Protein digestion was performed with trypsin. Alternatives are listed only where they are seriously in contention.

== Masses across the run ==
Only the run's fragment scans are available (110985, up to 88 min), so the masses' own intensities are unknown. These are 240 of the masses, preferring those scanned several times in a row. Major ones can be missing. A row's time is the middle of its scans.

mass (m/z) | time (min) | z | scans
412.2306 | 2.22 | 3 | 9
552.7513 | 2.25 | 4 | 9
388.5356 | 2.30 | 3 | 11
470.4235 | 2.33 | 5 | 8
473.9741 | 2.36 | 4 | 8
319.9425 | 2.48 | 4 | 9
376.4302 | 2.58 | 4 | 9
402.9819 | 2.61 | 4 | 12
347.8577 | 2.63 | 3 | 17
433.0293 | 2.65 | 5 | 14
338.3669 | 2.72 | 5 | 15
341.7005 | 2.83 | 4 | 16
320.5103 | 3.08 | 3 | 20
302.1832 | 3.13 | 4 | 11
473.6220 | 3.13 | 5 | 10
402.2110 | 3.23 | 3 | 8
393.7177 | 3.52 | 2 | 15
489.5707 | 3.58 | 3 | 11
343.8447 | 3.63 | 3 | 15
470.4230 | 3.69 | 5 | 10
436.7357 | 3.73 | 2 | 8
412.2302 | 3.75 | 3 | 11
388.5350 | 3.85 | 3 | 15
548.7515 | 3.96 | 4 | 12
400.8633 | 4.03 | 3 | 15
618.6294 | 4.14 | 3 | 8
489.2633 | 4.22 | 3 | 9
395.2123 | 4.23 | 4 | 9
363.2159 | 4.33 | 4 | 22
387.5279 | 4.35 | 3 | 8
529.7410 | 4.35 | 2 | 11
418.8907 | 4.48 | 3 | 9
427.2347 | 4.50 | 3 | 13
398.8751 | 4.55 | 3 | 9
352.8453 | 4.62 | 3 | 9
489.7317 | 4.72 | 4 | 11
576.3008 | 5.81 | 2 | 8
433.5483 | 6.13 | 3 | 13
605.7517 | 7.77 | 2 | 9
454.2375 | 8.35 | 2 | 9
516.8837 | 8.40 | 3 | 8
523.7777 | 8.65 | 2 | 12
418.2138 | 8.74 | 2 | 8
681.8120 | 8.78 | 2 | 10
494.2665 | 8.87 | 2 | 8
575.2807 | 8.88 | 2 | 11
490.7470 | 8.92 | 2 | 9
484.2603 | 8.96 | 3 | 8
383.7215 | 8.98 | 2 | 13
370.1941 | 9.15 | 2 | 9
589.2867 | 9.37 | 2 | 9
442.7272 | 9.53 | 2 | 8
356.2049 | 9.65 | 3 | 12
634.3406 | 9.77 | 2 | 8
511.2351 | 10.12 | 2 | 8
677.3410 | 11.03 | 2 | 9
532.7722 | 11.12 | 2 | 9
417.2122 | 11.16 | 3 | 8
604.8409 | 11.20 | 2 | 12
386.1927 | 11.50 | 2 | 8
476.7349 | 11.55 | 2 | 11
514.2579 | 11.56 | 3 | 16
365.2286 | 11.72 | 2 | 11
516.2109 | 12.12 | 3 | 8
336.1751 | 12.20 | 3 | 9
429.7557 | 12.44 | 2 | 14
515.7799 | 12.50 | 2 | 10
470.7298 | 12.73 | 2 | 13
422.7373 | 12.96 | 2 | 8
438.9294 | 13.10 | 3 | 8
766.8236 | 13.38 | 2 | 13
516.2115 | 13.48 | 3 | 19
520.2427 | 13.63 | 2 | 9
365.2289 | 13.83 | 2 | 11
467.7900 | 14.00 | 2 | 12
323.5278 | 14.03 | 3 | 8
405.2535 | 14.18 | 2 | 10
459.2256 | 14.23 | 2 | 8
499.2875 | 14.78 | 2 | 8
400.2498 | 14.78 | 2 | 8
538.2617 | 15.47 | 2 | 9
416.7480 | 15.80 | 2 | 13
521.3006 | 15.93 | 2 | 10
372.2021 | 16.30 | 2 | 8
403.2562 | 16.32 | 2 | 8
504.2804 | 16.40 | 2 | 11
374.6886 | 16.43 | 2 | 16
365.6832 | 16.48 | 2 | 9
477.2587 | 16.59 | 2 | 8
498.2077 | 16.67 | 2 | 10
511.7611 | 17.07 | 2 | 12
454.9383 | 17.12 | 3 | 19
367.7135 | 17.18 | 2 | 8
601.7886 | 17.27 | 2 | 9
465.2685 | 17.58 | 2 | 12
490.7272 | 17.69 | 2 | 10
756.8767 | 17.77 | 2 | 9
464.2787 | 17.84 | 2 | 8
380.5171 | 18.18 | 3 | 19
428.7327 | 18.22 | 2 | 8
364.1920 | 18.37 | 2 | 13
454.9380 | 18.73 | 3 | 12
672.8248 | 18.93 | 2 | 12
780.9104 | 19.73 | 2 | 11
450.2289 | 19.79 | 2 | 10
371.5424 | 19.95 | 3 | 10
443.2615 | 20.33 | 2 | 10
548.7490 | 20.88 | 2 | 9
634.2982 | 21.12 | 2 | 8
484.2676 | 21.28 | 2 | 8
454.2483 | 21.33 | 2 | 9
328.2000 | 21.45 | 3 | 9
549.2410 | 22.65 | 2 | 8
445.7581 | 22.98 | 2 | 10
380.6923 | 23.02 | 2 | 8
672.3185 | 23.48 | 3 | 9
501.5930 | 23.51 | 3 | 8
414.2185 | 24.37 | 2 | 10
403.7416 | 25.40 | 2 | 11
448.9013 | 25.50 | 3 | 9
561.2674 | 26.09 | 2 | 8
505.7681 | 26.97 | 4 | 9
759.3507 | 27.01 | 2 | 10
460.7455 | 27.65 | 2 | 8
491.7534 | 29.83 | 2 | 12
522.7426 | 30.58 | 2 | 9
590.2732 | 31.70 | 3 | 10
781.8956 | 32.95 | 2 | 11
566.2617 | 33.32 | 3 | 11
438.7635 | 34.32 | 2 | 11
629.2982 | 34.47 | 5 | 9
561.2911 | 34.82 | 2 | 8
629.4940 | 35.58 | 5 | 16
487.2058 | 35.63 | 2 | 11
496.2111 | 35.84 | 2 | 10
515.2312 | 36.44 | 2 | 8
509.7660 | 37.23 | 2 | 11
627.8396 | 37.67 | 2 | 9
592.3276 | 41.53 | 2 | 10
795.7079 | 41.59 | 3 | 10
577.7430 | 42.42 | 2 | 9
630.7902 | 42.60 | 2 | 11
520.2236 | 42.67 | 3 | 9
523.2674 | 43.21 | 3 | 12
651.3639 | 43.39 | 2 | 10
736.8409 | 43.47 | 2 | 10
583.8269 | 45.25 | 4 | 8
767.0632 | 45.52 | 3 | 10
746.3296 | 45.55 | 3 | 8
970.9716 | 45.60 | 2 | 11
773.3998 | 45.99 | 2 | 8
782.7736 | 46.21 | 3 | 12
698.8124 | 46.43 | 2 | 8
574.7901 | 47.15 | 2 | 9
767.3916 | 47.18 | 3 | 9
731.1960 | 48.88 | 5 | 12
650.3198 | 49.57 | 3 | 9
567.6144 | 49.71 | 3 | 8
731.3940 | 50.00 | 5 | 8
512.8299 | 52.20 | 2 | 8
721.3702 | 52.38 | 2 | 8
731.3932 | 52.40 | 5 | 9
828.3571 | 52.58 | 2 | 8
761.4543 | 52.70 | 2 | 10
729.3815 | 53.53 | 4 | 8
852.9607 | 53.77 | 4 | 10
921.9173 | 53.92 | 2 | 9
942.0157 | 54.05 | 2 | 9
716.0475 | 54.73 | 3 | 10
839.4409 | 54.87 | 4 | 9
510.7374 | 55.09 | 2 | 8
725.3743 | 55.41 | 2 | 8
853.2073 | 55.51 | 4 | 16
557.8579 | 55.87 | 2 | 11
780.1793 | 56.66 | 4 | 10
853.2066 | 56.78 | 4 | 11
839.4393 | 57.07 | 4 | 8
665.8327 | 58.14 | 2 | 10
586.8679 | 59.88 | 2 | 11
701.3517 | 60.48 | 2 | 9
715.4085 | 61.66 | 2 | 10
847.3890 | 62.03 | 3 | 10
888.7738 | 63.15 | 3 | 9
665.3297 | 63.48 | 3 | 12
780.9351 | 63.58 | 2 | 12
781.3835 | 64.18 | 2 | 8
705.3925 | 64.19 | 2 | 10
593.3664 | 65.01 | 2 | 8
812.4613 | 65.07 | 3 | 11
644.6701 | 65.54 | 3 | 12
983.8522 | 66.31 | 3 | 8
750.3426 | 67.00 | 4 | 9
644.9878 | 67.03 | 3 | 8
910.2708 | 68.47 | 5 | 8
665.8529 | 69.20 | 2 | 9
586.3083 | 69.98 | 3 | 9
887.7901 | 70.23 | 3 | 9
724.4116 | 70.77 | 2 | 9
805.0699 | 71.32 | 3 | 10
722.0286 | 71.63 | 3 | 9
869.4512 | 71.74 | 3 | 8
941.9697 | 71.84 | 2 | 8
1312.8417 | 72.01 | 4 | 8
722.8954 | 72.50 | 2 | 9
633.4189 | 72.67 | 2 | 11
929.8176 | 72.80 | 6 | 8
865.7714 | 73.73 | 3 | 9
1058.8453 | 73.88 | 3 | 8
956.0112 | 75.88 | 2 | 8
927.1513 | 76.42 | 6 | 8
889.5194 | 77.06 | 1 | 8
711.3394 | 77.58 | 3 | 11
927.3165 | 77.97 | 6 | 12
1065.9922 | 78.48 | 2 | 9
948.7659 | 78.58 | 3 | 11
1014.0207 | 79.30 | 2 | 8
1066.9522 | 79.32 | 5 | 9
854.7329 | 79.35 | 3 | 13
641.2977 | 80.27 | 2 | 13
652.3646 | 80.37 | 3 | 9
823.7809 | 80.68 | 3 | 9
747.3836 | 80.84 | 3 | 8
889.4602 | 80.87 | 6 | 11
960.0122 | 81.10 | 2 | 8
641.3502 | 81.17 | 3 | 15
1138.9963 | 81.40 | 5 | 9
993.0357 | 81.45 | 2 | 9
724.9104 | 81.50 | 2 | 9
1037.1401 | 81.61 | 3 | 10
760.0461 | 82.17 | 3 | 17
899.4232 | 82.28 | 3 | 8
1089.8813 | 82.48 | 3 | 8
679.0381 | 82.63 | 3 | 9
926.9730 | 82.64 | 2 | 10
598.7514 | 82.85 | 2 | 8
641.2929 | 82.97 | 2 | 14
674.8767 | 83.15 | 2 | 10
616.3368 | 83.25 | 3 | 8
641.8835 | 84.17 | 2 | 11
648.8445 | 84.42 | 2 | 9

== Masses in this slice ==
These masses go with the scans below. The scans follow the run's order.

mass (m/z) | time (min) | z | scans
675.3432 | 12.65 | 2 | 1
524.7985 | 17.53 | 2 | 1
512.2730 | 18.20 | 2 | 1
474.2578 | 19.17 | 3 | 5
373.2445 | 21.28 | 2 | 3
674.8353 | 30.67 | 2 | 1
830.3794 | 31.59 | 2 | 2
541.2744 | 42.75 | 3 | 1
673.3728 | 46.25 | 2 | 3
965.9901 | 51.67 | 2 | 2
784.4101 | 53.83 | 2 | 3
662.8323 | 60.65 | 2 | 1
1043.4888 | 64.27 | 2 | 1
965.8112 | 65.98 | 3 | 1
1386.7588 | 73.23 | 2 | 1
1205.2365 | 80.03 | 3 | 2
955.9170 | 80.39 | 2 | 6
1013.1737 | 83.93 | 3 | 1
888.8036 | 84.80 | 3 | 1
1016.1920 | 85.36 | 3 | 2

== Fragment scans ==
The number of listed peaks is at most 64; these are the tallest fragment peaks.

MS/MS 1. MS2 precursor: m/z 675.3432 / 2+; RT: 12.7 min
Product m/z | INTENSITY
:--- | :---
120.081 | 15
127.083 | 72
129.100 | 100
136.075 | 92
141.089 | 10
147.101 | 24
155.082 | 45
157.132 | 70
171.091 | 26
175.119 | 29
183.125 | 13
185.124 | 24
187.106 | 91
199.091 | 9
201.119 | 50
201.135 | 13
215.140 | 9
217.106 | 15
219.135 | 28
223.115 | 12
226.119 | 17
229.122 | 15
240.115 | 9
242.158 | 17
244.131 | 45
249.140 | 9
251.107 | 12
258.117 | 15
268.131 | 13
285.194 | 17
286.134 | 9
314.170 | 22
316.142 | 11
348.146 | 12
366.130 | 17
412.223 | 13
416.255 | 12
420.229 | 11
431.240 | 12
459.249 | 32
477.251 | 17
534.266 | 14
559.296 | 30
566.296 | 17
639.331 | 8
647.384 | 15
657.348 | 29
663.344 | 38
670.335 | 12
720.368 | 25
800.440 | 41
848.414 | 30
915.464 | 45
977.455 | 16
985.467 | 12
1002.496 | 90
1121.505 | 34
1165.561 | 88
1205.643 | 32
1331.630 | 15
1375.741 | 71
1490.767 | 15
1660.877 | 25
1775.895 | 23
Fragment annotation: y1 175.119; y3 431.240; y4 559.296; y6 800.440; y7 915.464; y8 1002.496; y9 1165.561; y5-NH3 670.335; y8-NH3 985.467; a2 157.132; YSD internal 366.130; immonium Y 136.075
Peptide call: AIYSDLQQQQR
Probability: 99%

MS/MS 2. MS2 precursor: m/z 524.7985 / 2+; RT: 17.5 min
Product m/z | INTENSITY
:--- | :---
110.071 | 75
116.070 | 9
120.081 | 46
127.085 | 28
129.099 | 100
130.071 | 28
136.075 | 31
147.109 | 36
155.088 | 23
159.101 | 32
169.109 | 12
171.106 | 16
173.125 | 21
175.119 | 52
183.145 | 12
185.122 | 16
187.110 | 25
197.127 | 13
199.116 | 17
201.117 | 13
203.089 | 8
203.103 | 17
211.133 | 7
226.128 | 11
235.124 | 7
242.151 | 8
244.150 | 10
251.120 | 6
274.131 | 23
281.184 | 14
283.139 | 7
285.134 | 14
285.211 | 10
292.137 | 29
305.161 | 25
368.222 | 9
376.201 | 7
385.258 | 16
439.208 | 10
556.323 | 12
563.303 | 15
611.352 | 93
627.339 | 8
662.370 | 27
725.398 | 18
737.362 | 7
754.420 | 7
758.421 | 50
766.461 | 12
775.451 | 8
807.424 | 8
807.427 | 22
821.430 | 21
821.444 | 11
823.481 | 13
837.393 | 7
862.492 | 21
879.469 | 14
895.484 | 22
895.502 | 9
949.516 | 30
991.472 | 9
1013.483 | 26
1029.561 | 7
Fragment annotation: y5 563.303; y6 662.370; y7 775.451; y8 862.492; y9 949.516; b2 187.110; y7-NH3 758.421
Peptide call: VSSLVDVTTK
Probability: 85%
Next best: something unlisted, 15%

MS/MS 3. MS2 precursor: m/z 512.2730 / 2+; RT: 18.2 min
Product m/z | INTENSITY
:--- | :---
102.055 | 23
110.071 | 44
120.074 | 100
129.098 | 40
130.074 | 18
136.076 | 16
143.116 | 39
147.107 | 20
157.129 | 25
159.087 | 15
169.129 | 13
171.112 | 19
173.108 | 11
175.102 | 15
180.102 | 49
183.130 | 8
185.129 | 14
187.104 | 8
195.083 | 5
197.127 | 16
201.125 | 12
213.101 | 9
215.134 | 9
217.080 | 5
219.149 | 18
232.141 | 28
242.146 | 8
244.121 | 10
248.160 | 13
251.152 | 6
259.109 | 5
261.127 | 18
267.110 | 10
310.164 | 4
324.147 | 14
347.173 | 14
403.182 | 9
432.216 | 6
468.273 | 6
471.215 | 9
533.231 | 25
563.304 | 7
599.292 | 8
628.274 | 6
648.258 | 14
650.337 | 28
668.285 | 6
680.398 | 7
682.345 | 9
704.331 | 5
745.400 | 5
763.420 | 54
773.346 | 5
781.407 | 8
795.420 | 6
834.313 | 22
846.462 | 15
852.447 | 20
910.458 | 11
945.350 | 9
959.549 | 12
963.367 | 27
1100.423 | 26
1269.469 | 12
Fragment annotation: y2 248.160; y5 563.304; y6 650.337; y7 763.420; y8 910.458; b2 261.127; y8-CH4SO 846.462; b2-CH4SO 197.127
Peptide call: LM(ox)LSSDITK
Probability: 90%

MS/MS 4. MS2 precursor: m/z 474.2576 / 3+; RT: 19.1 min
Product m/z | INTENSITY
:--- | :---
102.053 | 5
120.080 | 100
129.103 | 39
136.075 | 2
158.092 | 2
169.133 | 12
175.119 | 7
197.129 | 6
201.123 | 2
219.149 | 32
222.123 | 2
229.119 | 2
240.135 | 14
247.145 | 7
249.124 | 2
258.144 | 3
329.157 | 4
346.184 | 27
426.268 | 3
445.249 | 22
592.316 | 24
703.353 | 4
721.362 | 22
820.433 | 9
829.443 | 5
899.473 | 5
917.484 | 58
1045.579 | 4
Fragment annotation: y1 175.119; y3 346.184; y4 445.249; y5 592.316; y6 721.362; y7 820.433; y8 917.484; y9 1045.579; b2 247.145; b7 829.443; y1-NH3 158.092; y3-NH3 329.157; y6-H2O 703.353; y8-H2O 899.473; a2 219.149; PV-CO internal 169.133; PV internal 197.129; VE-CO internal 201.123; VE internal 229.119; EK-H2O internal 240.135; EK internal 258.144; immonium E 102.053; immonium F 120.080
Peptide call: FVEKPVEFVGNR
Probability: 99%

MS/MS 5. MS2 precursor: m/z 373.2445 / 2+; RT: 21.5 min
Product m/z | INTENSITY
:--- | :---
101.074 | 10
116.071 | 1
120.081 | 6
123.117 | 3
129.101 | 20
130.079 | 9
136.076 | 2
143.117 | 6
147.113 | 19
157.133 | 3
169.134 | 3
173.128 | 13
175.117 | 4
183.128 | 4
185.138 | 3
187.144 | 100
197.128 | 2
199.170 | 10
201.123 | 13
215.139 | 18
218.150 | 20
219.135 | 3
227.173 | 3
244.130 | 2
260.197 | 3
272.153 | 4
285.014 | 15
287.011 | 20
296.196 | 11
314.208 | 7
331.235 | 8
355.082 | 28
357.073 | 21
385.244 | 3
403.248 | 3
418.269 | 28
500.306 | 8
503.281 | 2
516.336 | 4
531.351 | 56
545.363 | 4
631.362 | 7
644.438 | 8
Fragment annotation: y1 147.113; y2 218.150; y3 331.235; y4 418.269; y5 531.351; y6 644.438; b2 215.139; y1-H2O 129.101; y2-NH3 201.123; y3-NH3 314.208; b2-H2O 197.128; a2 187.144; ISLA internal 385.244
Peptide call: TLISLAK
Probability: 99%

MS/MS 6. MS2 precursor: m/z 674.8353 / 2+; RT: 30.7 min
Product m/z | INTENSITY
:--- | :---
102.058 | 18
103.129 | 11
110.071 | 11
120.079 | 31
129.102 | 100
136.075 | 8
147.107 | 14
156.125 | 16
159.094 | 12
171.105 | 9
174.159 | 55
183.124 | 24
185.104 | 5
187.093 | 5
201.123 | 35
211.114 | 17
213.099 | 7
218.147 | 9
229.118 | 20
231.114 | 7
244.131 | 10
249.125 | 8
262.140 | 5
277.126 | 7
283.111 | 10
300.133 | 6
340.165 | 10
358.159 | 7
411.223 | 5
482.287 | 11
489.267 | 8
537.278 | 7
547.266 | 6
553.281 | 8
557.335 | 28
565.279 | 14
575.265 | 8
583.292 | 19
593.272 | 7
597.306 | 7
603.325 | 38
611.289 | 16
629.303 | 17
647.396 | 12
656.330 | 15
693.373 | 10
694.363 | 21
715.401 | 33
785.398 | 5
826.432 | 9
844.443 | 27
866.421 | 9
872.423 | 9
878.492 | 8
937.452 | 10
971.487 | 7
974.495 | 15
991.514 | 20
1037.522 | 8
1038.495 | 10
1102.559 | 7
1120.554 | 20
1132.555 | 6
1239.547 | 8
Fragment annotation: y2 218.147; y5 557.335; y7 715.401; y8 844.443; y9 991.514; y10 1120.554; b2 229.118; b3 358.159; y1-H2O 129.102; y8-H2O 826.432; y9-NH3 974.495; y10-H2O 1102.559; a2 201.123; PLEA internal 411.223; immonium F 120.079
Peptide call: EVEFEGTPLEAK
Probability: 99%

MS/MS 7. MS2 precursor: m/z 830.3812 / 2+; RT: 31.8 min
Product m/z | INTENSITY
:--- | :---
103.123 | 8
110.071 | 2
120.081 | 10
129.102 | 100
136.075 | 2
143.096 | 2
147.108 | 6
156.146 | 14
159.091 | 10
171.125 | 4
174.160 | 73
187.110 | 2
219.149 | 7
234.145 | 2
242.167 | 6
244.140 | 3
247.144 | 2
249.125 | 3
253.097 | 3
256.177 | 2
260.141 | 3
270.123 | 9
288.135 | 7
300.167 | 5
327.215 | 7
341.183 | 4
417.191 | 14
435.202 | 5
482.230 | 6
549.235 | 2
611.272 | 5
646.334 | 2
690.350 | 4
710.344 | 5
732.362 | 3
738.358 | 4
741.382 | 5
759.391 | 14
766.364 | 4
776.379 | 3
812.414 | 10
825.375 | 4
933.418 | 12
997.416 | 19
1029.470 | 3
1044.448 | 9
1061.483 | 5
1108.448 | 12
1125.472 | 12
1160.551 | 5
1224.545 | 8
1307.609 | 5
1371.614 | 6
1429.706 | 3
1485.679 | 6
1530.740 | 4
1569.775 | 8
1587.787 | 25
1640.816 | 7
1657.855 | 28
Fragment annotation: y2 234.145; y4 482.230; y5 611.272; y6 710.344; y7 825.375; y9 997.416; y10 1125.472; y11 1224.545; y12 1371.614; b2 288.135; b3 435.202; y1-H2O 129.102; y9-CH4SO 933.418; y10-CH4SO 1061.483; y10-NH3 1108.448; y11-CH4SO 1160.551; y12-CH4SO 1307.609; b2-H2O 270.123; b3-H2O 417.191; a2 260.141; immonium F 120.081; immonium W 159.091
Peptide call: WTFVQGDDVETM(ox)SK as its M+1 isotope
Probability: 90%

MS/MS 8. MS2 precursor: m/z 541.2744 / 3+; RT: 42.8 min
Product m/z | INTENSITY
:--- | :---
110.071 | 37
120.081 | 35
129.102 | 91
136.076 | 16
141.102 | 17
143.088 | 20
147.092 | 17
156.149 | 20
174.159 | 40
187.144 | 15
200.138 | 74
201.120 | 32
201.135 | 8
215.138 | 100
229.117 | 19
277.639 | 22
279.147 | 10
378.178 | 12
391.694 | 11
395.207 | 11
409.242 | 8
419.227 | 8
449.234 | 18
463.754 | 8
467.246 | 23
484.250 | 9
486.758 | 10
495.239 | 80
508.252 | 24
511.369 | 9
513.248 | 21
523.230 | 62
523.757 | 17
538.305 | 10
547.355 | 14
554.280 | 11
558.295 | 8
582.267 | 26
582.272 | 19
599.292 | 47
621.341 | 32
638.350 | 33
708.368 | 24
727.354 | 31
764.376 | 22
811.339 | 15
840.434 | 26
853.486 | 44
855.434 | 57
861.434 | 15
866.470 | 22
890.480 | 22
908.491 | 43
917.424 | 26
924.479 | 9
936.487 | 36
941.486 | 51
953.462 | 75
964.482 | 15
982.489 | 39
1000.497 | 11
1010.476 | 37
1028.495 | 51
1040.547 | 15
Fragment annotation: y3 395.207; y5 599.292; y6 727.354; y7 840.434; y8 941.486; y9 1040.547; b5 582.267; b7 2+ 391.694; y3-NH3 378.178; b7-H2O 764.376; a2 141.102; EFHV internal 513.248; immonium H 110.071; immonium F 120.081; immonium Y 136.076
Peptide call: PAEFHVTLQGFGYR
Probability: 90%

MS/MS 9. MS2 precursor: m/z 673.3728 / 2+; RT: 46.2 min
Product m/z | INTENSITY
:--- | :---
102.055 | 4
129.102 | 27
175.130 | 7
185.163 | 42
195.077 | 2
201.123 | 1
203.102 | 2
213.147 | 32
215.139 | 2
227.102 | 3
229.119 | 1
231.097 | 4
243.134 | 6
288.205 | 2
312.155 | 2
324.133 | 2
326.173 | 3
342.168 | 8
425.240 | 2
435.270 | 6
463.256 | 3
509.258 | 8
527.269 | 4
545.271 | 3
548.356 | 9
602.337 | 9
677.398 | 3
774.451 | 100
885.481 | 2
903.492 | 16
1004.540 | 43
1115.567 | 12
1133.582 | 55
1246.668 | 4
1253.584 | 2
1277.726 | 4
Fragment annotation: y2 288.205; y3 435.270; y4 548.356; y5 677.398; y6 774.451; y7 903.492; y8 1004.540; y9 1133.582; y10 1246.668; y7-H2O 885.481; y9-H2O 1115.567; b4-H2O 425.240; a2 185.163; ET-CO internal 203.102; LE-CO internal 215.139; EP internal 227.102; ET internal 231.097; LE internal 243.134; immonium E 102.055
Peptide call: VLETEPELFIR
Probability: 99%

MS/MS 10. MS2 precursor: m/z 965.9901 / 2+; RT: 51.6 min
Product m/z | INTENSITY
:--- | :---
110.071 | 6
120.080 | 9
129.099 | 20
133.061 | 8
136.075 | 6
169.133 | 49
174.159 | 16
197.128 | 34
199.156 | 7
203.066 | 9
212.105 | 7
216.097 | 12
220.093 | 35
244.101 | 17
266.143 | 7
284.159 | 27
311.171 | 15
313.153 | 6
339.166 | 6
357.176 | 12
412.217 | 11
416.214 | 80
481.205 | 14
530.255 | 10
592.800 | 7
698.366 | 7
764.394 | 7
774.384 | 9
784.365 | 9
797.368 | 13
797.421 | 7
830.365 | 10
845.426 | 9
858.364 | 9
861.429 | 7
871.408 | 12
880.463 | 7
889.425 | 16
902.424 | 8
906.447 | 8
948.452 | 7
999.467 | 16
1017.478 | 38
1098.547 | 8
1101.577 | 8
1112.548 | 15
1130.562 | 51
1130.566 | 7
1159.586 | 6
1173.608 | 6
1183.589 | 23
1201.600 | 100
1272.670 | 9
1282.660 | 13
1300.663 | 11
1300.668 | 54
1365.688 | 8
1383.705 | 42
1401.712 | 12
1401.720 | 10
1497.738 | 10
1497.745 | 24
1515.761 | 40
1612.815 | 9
Fragment annotation: y1 133.061; y2 220.093; y4 416.214; y5 530.255; b3 357.176; b7 889.425; b8 1017.478; b9 1130.562; b10 1201.600; b11 1300.668; b12 1401.720; b13 1515.761; b14 1612.815; y2-NH3 203.066; b3-H2O 339.166; b7-H2O 871.408; b8-H2O 999.467; b9-H2O 1112.548; b10-H2O 1183.589; b11-H2O 1282.660; b12-H2O 1383.705; b13-H2O 1497.745; a2 216.097; a7 861.429; a10 1173.608; a11 1272.670; PV-CO internal 169.133; PV internal 197.128; NP internal 212.105; PVS internal 284.159; NPV internal 311.171; TNP internal 313.153; VTNP internal 412.217; immonium H 110.071; immonium F 120.080
Peptide call: ENLFFTHQLAVTNPVSN
Probability: 99%

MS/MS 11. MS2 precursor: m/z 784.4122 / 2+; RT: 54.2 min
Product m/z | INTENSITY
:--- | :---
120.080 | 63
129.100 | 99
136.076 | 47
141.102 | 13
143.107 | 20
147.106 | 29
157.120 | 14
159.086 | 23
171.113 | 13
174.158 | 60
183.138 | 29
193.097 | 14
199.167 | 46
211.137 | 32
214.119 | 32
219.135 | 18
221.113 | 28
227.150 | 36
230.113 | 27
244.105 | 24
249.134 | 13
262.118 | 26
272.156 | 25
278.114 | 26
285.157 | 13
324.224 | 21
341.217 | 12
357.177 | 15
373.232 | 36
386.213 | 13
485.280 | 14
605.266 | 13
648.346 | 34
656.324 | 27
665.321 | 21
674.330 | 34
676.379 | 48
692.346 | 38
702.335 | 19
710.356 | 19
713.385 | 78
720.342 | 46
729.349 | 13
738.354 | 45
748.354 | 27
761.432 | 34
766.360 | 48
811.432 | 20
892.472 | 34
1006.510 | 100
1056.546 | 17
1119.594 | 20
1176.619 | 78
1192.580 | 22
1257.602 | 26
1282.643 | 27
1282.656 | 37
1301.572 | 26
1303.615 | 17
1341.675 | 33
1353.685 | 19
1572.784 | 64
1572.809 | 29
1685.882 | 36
Fragment annotation: y3 386.213; y4 485.280; y5 648.346; y6 761.432; y7 892.472; y8 1006.510; y9 1119.594; y10 1176.619; b3 278.114; a2 193.097; GIN internal 285.157; GLGI internal 341.217; immonium Y 136.076
Peptide call: GYGLGINMLYVNPR as its M+1 isotope
Probability: 99%

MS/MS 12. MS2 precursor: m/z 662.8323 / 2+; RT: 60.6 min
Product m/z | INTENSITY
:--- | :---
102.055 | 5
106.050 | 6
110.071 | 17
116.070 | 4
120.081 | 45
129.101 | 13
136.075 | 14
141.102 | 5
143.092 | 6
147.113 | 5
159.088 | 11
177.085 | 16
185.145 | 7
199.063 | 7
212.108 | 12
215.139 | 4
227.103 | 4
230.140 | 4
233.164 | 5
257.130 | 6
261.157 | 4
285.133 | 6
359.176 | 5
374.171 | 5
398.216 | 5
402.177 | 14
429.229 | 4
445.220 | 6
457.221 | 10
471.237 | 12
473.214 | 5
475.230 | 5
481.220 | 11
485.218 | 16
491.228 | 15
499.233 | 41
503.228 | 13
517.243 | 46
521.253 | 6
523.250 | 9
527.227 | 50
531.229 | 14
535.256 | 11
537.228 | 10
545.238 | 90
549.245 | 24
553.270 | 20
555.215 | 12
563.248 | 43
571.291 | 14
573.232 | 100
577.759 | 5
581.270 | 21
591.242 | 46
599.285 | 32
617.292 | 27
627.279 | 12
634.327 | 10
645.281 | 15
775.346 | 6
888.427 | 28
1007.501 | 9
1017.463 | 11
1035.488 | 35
Fragment annotation: y1 106.050; y2 177.085; b3 402.177; b4 549.245; b7 888.427; b8 1035.488; b4-H2O 531.229; a4 521.253; a8 1007.501; PEF internal 374.171; HFL internal 398.216; immonium E 102.055; immonium H 110.071; immonium F 120.081; immonium Y 136.075
Peptide call: TYHFLPEFLAS
Probability: 99%

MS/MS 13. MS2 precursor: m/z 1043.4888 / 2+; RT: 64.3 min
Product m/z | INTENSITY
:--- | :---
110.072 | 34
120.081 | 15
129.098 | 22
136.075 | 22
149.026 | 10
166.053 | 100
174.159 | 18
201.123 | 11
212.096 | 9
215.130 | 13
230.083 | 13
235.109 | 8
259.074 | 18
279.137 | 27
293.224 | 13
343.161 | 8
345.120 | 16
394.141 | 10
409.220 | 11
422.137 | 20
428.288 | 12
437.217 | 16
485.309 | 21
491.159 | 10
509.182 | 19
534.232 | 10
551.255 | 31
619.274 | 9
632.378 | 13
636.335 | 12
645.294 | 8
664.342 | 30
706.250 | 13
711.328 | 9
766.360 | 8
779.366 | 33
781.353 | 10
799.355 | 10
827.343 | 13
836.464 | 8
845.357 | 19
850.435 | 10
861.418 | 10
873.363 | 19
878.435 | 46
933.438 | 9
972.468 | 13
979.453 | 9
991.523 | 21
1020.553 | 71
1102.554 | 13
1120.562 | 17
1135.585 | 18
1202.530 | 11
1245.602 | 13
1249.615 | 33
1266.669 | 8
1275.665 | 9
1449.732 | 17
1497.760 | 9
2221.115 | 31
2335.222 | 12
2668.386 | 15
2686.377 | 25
Fragment annotation: y4 428.288; y5 485.309; y6 632.378; y8 836.464; y10 1020.553; y11 1135.585; y12 1249.615; y14 1449.732; b2 259.074; b3 422.137; y2-NH3 201.123; y18-NH3 2+ 979.453; b4-H2O 491.159; b6-H2O 706.250; a3 394.141; IND internal 343.161; immonium F 120.081; immonium Y 136.075
Peptide call: (pyro)-QM(ox)YSQSINDPSGFFGPLAK
Probability: 90%

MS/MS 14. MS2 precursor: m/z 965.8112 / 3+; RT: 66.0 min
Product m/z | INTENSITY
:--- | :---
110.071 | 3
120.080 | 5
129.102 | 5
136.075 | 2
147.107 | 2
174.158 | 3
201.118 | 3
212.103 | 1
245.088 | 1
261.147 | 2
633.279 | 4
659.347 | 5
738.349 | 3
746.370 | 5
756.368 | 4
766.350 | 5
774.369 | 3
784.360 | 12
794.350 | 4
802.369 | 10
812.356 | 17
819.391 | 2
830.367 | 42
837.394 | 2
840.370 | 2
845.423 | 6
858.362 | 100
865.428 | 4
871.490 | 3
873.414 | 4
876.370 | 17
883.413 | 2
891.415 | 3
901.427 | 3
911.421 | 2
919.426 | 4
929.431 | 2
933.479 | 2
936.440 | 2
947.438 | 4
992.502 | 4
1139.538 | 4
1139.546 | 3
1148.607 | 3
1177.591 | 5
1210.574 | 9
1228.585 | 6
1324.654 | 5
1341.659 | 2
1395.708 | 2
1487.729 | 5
Fragment annotation: y5 633.279; y6 746.370; y7 845.423; y8 992.502; y10 1177.591; y11 1324.654; y12 1395.708; b11 1228.585; b12 1341.659; y1-H2O 129.102; b10-H2O 1139.538; b11-H2O 1210.574; immonium H 110.071; immonium F 120.080; immonium Y 136.075
Peptide call: TVIHEYPETSALASAFGQFVIDEQNK as its M+1 isotope
Probability: 90%

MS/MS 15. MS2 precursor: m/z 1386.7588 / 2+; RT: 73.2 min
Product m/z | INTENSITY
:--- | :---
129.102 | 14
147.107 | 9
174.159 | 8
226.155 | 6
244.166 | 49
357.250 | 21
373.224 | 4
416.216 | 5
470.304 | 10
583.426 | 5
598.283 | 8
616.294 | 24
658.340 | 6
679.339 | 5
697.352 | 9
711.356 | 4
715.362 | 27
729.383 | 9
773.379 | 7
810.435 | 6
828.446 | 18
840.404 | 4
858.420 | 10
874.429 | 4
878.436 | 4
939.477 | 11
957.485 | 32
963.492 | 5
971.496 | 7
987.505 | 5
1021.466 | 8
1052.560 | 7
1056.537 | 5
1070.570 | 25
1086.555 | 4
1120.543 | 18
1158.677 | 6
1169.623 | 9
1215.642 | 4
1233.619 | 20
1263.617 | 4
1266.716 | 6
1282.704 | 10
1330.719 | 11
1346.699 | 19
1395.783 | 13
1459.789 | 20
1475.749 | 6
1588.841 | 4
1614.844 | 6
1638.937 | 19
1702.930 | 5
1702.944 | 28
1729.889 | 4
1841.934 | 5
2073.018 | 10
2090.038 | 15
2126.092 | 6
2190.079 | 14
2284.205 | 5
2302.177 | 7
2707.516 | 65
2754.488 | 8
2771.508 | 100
Fragment annotation: y2 244.166; y3 357.250; y5 583.426; y10 1158.677; y12 1330.719; y15 1702.944; b6 616.294; b7 715.362; b8 828.446; b9 957.485; b10 1070.570; b15 1614.844; b16 1729.889; b20 2190.079; y1-H2O 129.102; y2-H2O 226.155; y14-NH3 1588.841; y15-CH4SO 1638.937; b6-H2O 598.283; b7-H2O 697.352; b8-H2O 810.435; b9-H2O 939.477; b10-H2O 1052.560; b18-H2O 2+ 963.492; b19-H2O 2073.018; b20-CH4SO 2126.092; b20-H2O 2+ 1086.555; PFK internal 373.224; STQV internal 416.216
Peptide call: VAESTQVLELPFKGDDITM(ox)VLILPK
Probability: 90%

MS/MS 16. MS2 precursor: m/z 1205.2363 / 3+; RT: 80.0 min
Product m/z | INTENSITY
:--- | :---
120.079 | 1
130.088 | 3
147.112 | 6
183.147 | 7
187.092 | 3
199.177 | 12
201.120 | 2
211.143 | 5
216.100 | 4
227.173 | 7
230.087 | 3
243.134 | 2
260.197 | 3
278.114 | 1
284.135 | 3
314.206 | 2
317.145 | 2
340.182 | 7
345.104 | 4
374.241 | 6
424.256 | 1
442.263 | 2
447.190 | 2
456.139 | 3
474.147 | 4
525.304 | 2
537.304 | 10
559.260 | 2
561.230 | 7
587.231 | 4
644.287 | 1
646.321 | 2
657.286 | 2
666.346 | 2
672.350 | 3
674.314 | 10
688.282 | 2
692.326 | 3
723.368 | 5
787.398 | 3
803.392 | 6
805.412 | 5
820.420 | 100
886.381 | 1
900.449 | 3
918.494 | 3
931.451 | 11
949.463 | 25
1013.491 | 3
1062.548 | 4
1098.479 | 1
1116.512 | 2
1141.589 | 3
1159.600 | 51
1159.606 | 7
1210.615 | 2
Fragment annotation: -
Peptide call: none found

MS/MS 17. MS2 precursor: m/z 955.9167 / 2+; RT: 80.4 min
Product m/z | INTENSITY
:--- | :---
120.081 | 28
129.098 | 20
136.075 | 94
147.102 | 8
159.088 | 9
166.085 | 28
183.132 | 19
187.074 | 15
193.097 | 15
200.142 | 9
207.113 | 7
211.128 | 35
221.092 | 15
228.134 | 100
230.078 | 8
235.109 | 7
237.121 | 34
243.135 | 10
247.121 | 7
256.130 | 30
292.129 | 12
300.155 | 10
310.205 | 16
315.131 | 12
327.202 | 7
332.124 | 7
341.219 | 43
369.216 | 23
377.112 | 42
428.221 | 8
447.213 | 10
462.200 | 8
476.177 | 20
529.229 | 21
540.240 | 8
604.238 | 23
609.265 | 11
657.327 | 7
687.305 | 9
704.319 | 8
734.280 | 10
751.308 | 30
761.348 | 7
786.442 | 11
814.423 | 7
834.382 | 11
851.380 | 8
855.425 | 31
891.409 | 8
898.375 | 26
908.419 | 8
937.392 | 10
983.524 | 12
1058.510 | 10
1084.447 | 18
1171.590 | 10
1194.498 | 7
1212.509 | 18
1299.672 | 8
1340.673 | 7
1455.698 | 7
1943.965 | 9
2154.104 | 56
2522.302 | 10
Fragment annotation: y1 166.085; y2 237.121; b2 230.078; b3 377.112; b4 476.177; b5 604.238; b6 751.308; b7 898.375; b9 1084.447; b10 1212.509; b5-CH4SO 540.240; b6-CH4SO 687.305; b6-NH3 734.280; b7-CH4SO 834.382; b8-H2O 937.392; b10-H2O 1194.498; GYA internal 292.129; LEG internal 300.155; GEQ internal 315.131; FGEQ internal 462.200; immonium F 120.081; immonium Y 136.075
Peptide call: NDM(ox)VQFFGEQLEGYAF
Probability: 99%

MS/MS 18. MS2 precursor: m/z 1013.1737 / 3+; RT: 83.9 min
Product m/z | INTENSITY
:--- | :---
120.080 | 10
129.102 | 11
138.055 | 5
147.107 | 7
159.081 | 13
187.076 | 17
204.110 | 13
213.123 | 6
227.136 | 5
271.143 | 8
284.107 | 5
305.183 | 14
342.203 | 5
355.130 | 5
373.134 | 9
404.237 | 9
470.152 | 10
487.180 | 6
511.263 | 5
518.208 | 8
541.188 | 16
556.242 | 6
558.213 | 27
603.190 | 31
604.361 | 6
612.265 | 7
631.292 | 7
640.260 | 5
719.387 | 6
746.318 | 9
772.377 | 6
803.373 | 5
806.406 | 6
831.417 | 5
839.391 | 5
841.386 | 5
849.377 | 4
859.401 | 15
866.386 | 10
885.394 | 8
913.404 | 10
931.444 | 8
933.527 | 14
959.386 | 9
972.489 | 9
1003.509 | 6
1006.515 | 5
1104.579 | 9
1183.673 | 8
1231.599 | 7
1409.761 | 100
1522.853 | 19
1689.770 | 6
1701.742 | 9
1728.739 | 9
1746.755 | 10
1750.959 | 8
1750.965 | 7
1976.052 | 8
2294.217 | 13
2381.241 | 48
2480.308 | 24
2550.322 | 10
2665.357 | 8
Fragment annotation: y3 305.183; y6 604.361; y7 719.387; y9 933.527; y11 1183.673; y13 1409.761; y14 1522.853; y16 1750.959; y21 2294.217; y22 2381.241; y23 2480.308; y25 2665.357; b4 373.134; b5 487.180; b6 558.213; y1-H2O 129.102; b4-H2O 355.130; b5-NH3 470.152; b6-NH3 541.188; b7-NH3 640.260; DLI internal 342.203
Peptide call: DADANAVSSDDLIDLLPEHITIDSIVTGK
Probability: 90%

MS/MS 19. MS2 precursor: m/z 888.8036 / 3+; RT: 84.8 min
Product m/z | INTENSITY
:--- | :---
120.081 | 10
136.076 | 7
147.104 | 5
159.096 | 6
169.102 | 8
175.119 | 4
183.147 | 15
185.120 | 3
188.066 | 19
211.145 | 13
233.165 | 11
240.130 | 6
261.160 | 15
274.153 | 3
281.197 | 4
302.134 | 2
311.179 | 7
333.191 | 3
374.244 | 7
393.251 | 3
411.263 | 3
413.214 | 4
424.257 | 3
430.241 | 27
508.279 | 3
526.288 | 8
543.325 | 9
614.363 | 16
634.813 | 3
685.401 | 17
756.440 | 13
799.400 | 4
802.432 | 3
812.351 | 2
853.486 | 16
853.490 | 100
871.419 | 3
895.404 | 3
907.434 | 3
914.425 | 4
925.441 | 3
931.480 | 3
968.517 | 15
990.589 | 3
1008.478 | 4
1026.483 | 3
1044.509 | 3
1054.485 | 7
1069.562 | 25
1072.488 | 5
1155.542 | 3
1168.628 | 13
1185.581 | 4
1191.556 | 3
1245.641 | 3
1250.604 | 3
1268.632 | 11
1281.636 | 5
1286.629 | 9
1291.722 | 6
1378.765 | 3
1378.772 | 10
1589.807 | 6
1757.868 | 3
Fragment annotation: y1 175.119; y3 333.191; y4 430.241; y5 543.325; y6 614.363; y7 685.401; y8 756.440; y9 853.490; y10 968.517; y11 1069.562; y12 1168.628; y14 1378.772; b2 261.160; b3 374.244; b6 799.400; b7 914.425; b10 1185.581; b11 1286.629; y4-NH3 413.214; b9-H2O 1054.485; b11-H2O 1268.632; a2 233.165; PI-CO internal 183.147; PI internal 211.145; TPIV internal 411.263; PAAAI internal 424.257; PIVTD internal 526.288; immonium F 120.081; immonium Y 136.076
Peptide call: LFLFDYDGTLTPIVTDPAAAIPSAR
Probability: 99%

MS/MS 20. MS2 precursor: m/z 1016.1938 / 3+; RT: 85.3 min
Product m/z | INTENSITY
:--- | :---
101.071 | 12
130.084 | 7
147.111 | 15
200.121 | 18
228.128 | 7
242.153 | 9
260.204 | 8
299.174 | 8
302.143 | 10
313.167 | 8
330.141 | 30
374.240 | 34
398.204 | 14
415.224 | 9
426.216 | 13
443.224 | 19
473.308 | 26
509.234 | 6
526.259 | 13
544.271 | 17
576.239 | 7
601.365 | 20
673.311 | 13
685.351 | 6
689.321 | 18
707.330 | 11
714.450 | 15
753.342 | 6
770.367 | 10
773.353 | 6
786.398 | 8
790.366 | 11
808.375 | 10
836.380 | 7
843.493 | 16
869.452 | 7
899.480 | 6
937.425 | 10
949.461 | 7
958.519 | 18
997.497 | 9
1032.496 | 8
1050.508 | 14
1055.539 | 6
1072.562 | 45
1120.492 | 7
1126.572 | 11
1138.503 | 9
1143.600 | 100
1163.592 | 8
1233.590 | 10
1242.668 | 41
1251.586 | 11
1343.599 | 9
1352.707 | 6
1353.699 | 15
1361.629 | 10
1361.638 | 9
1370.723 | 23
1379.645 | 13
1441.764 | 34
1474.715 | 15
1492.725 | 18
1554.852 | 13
Fragment annotation: y1 147.111; y3 374.240; y4 473.308; y5 601.365; y6 714.450; y7 843.493; y8 958.519; y9 1072.562; y10 1143.600; y11 1242.668; y12 1370.723; y13 1441.764; y14 1554.852; b4 330.141; b5 443.224; b6 544.271; b7 707.330; b8 808.375; b11 1138.503; b12 1251.586; b13 1379.645; b14 1492.725; y1-NH3 130.084; y9-NH3 1055.539; y10-NH3 1126.572; y12-H2O 1352.707; y12-NH3 1353.699; b6-H2O 526.259; b7-H2O 689.321; b8-H2O 790.366; b11-H2O 1120.492; b13-H2O 1361.638; b14-H2O 1474.715; a4 302.143; immonium Q 101.071
Peptide call: GSNALTYTSDQLQLLAQVANDELQVNIK
Probability: 99%

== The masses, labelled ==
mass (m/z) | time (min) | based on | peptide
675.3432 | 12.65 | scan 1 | AIYSDLQQQQR
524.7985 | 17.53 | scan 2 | VSSLVDVTTK
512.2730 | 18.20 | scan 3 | LM(ox)LSSDITK
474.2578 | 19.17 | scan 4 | FVEKPVEFVGNR
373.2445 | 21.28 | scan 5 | TLISLAK
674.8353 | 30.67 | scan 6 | EVEFEGTPLEAK
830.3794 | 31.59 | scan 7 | WTFVQGDDVETM(ox)SK as its M+1 isotope
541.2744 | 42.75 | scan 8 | PAEFHVTLQGFGYR
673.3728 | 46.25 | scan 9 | VLETEPELFIR
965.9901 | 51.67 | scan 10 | ENLFFTHQLAVTNPVSN
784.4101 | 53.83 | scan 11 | GYGLGINMLYVNPR as its M+1 isotope
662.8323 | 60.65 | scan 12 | TYHFLPEFLAS
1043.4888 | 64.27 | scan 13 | (pyro)-QM(ox)YSQSINDPSGFFGPLAK
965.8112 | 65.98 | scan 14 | TVIHEYPETSALASAFGQFVIDEQNK as its M+1 isotope
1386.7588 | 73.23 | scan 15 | VAESTQVLELPFKGDDITM(ox)VLILPK
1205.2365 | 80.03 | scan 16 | no label
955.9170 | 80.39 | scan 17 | NDM(ox)VQFFGEQLEGYAF
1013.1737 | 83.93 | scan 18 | DADANAVSSDDLIDLLPEHITIDSIVTGK
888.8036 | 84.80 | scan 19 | LFLFDYDGTLTPIVTDPAAAIPSAR
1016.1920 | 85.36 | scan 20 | GSNALTYTSDQLQLLAQVANDELQVNIK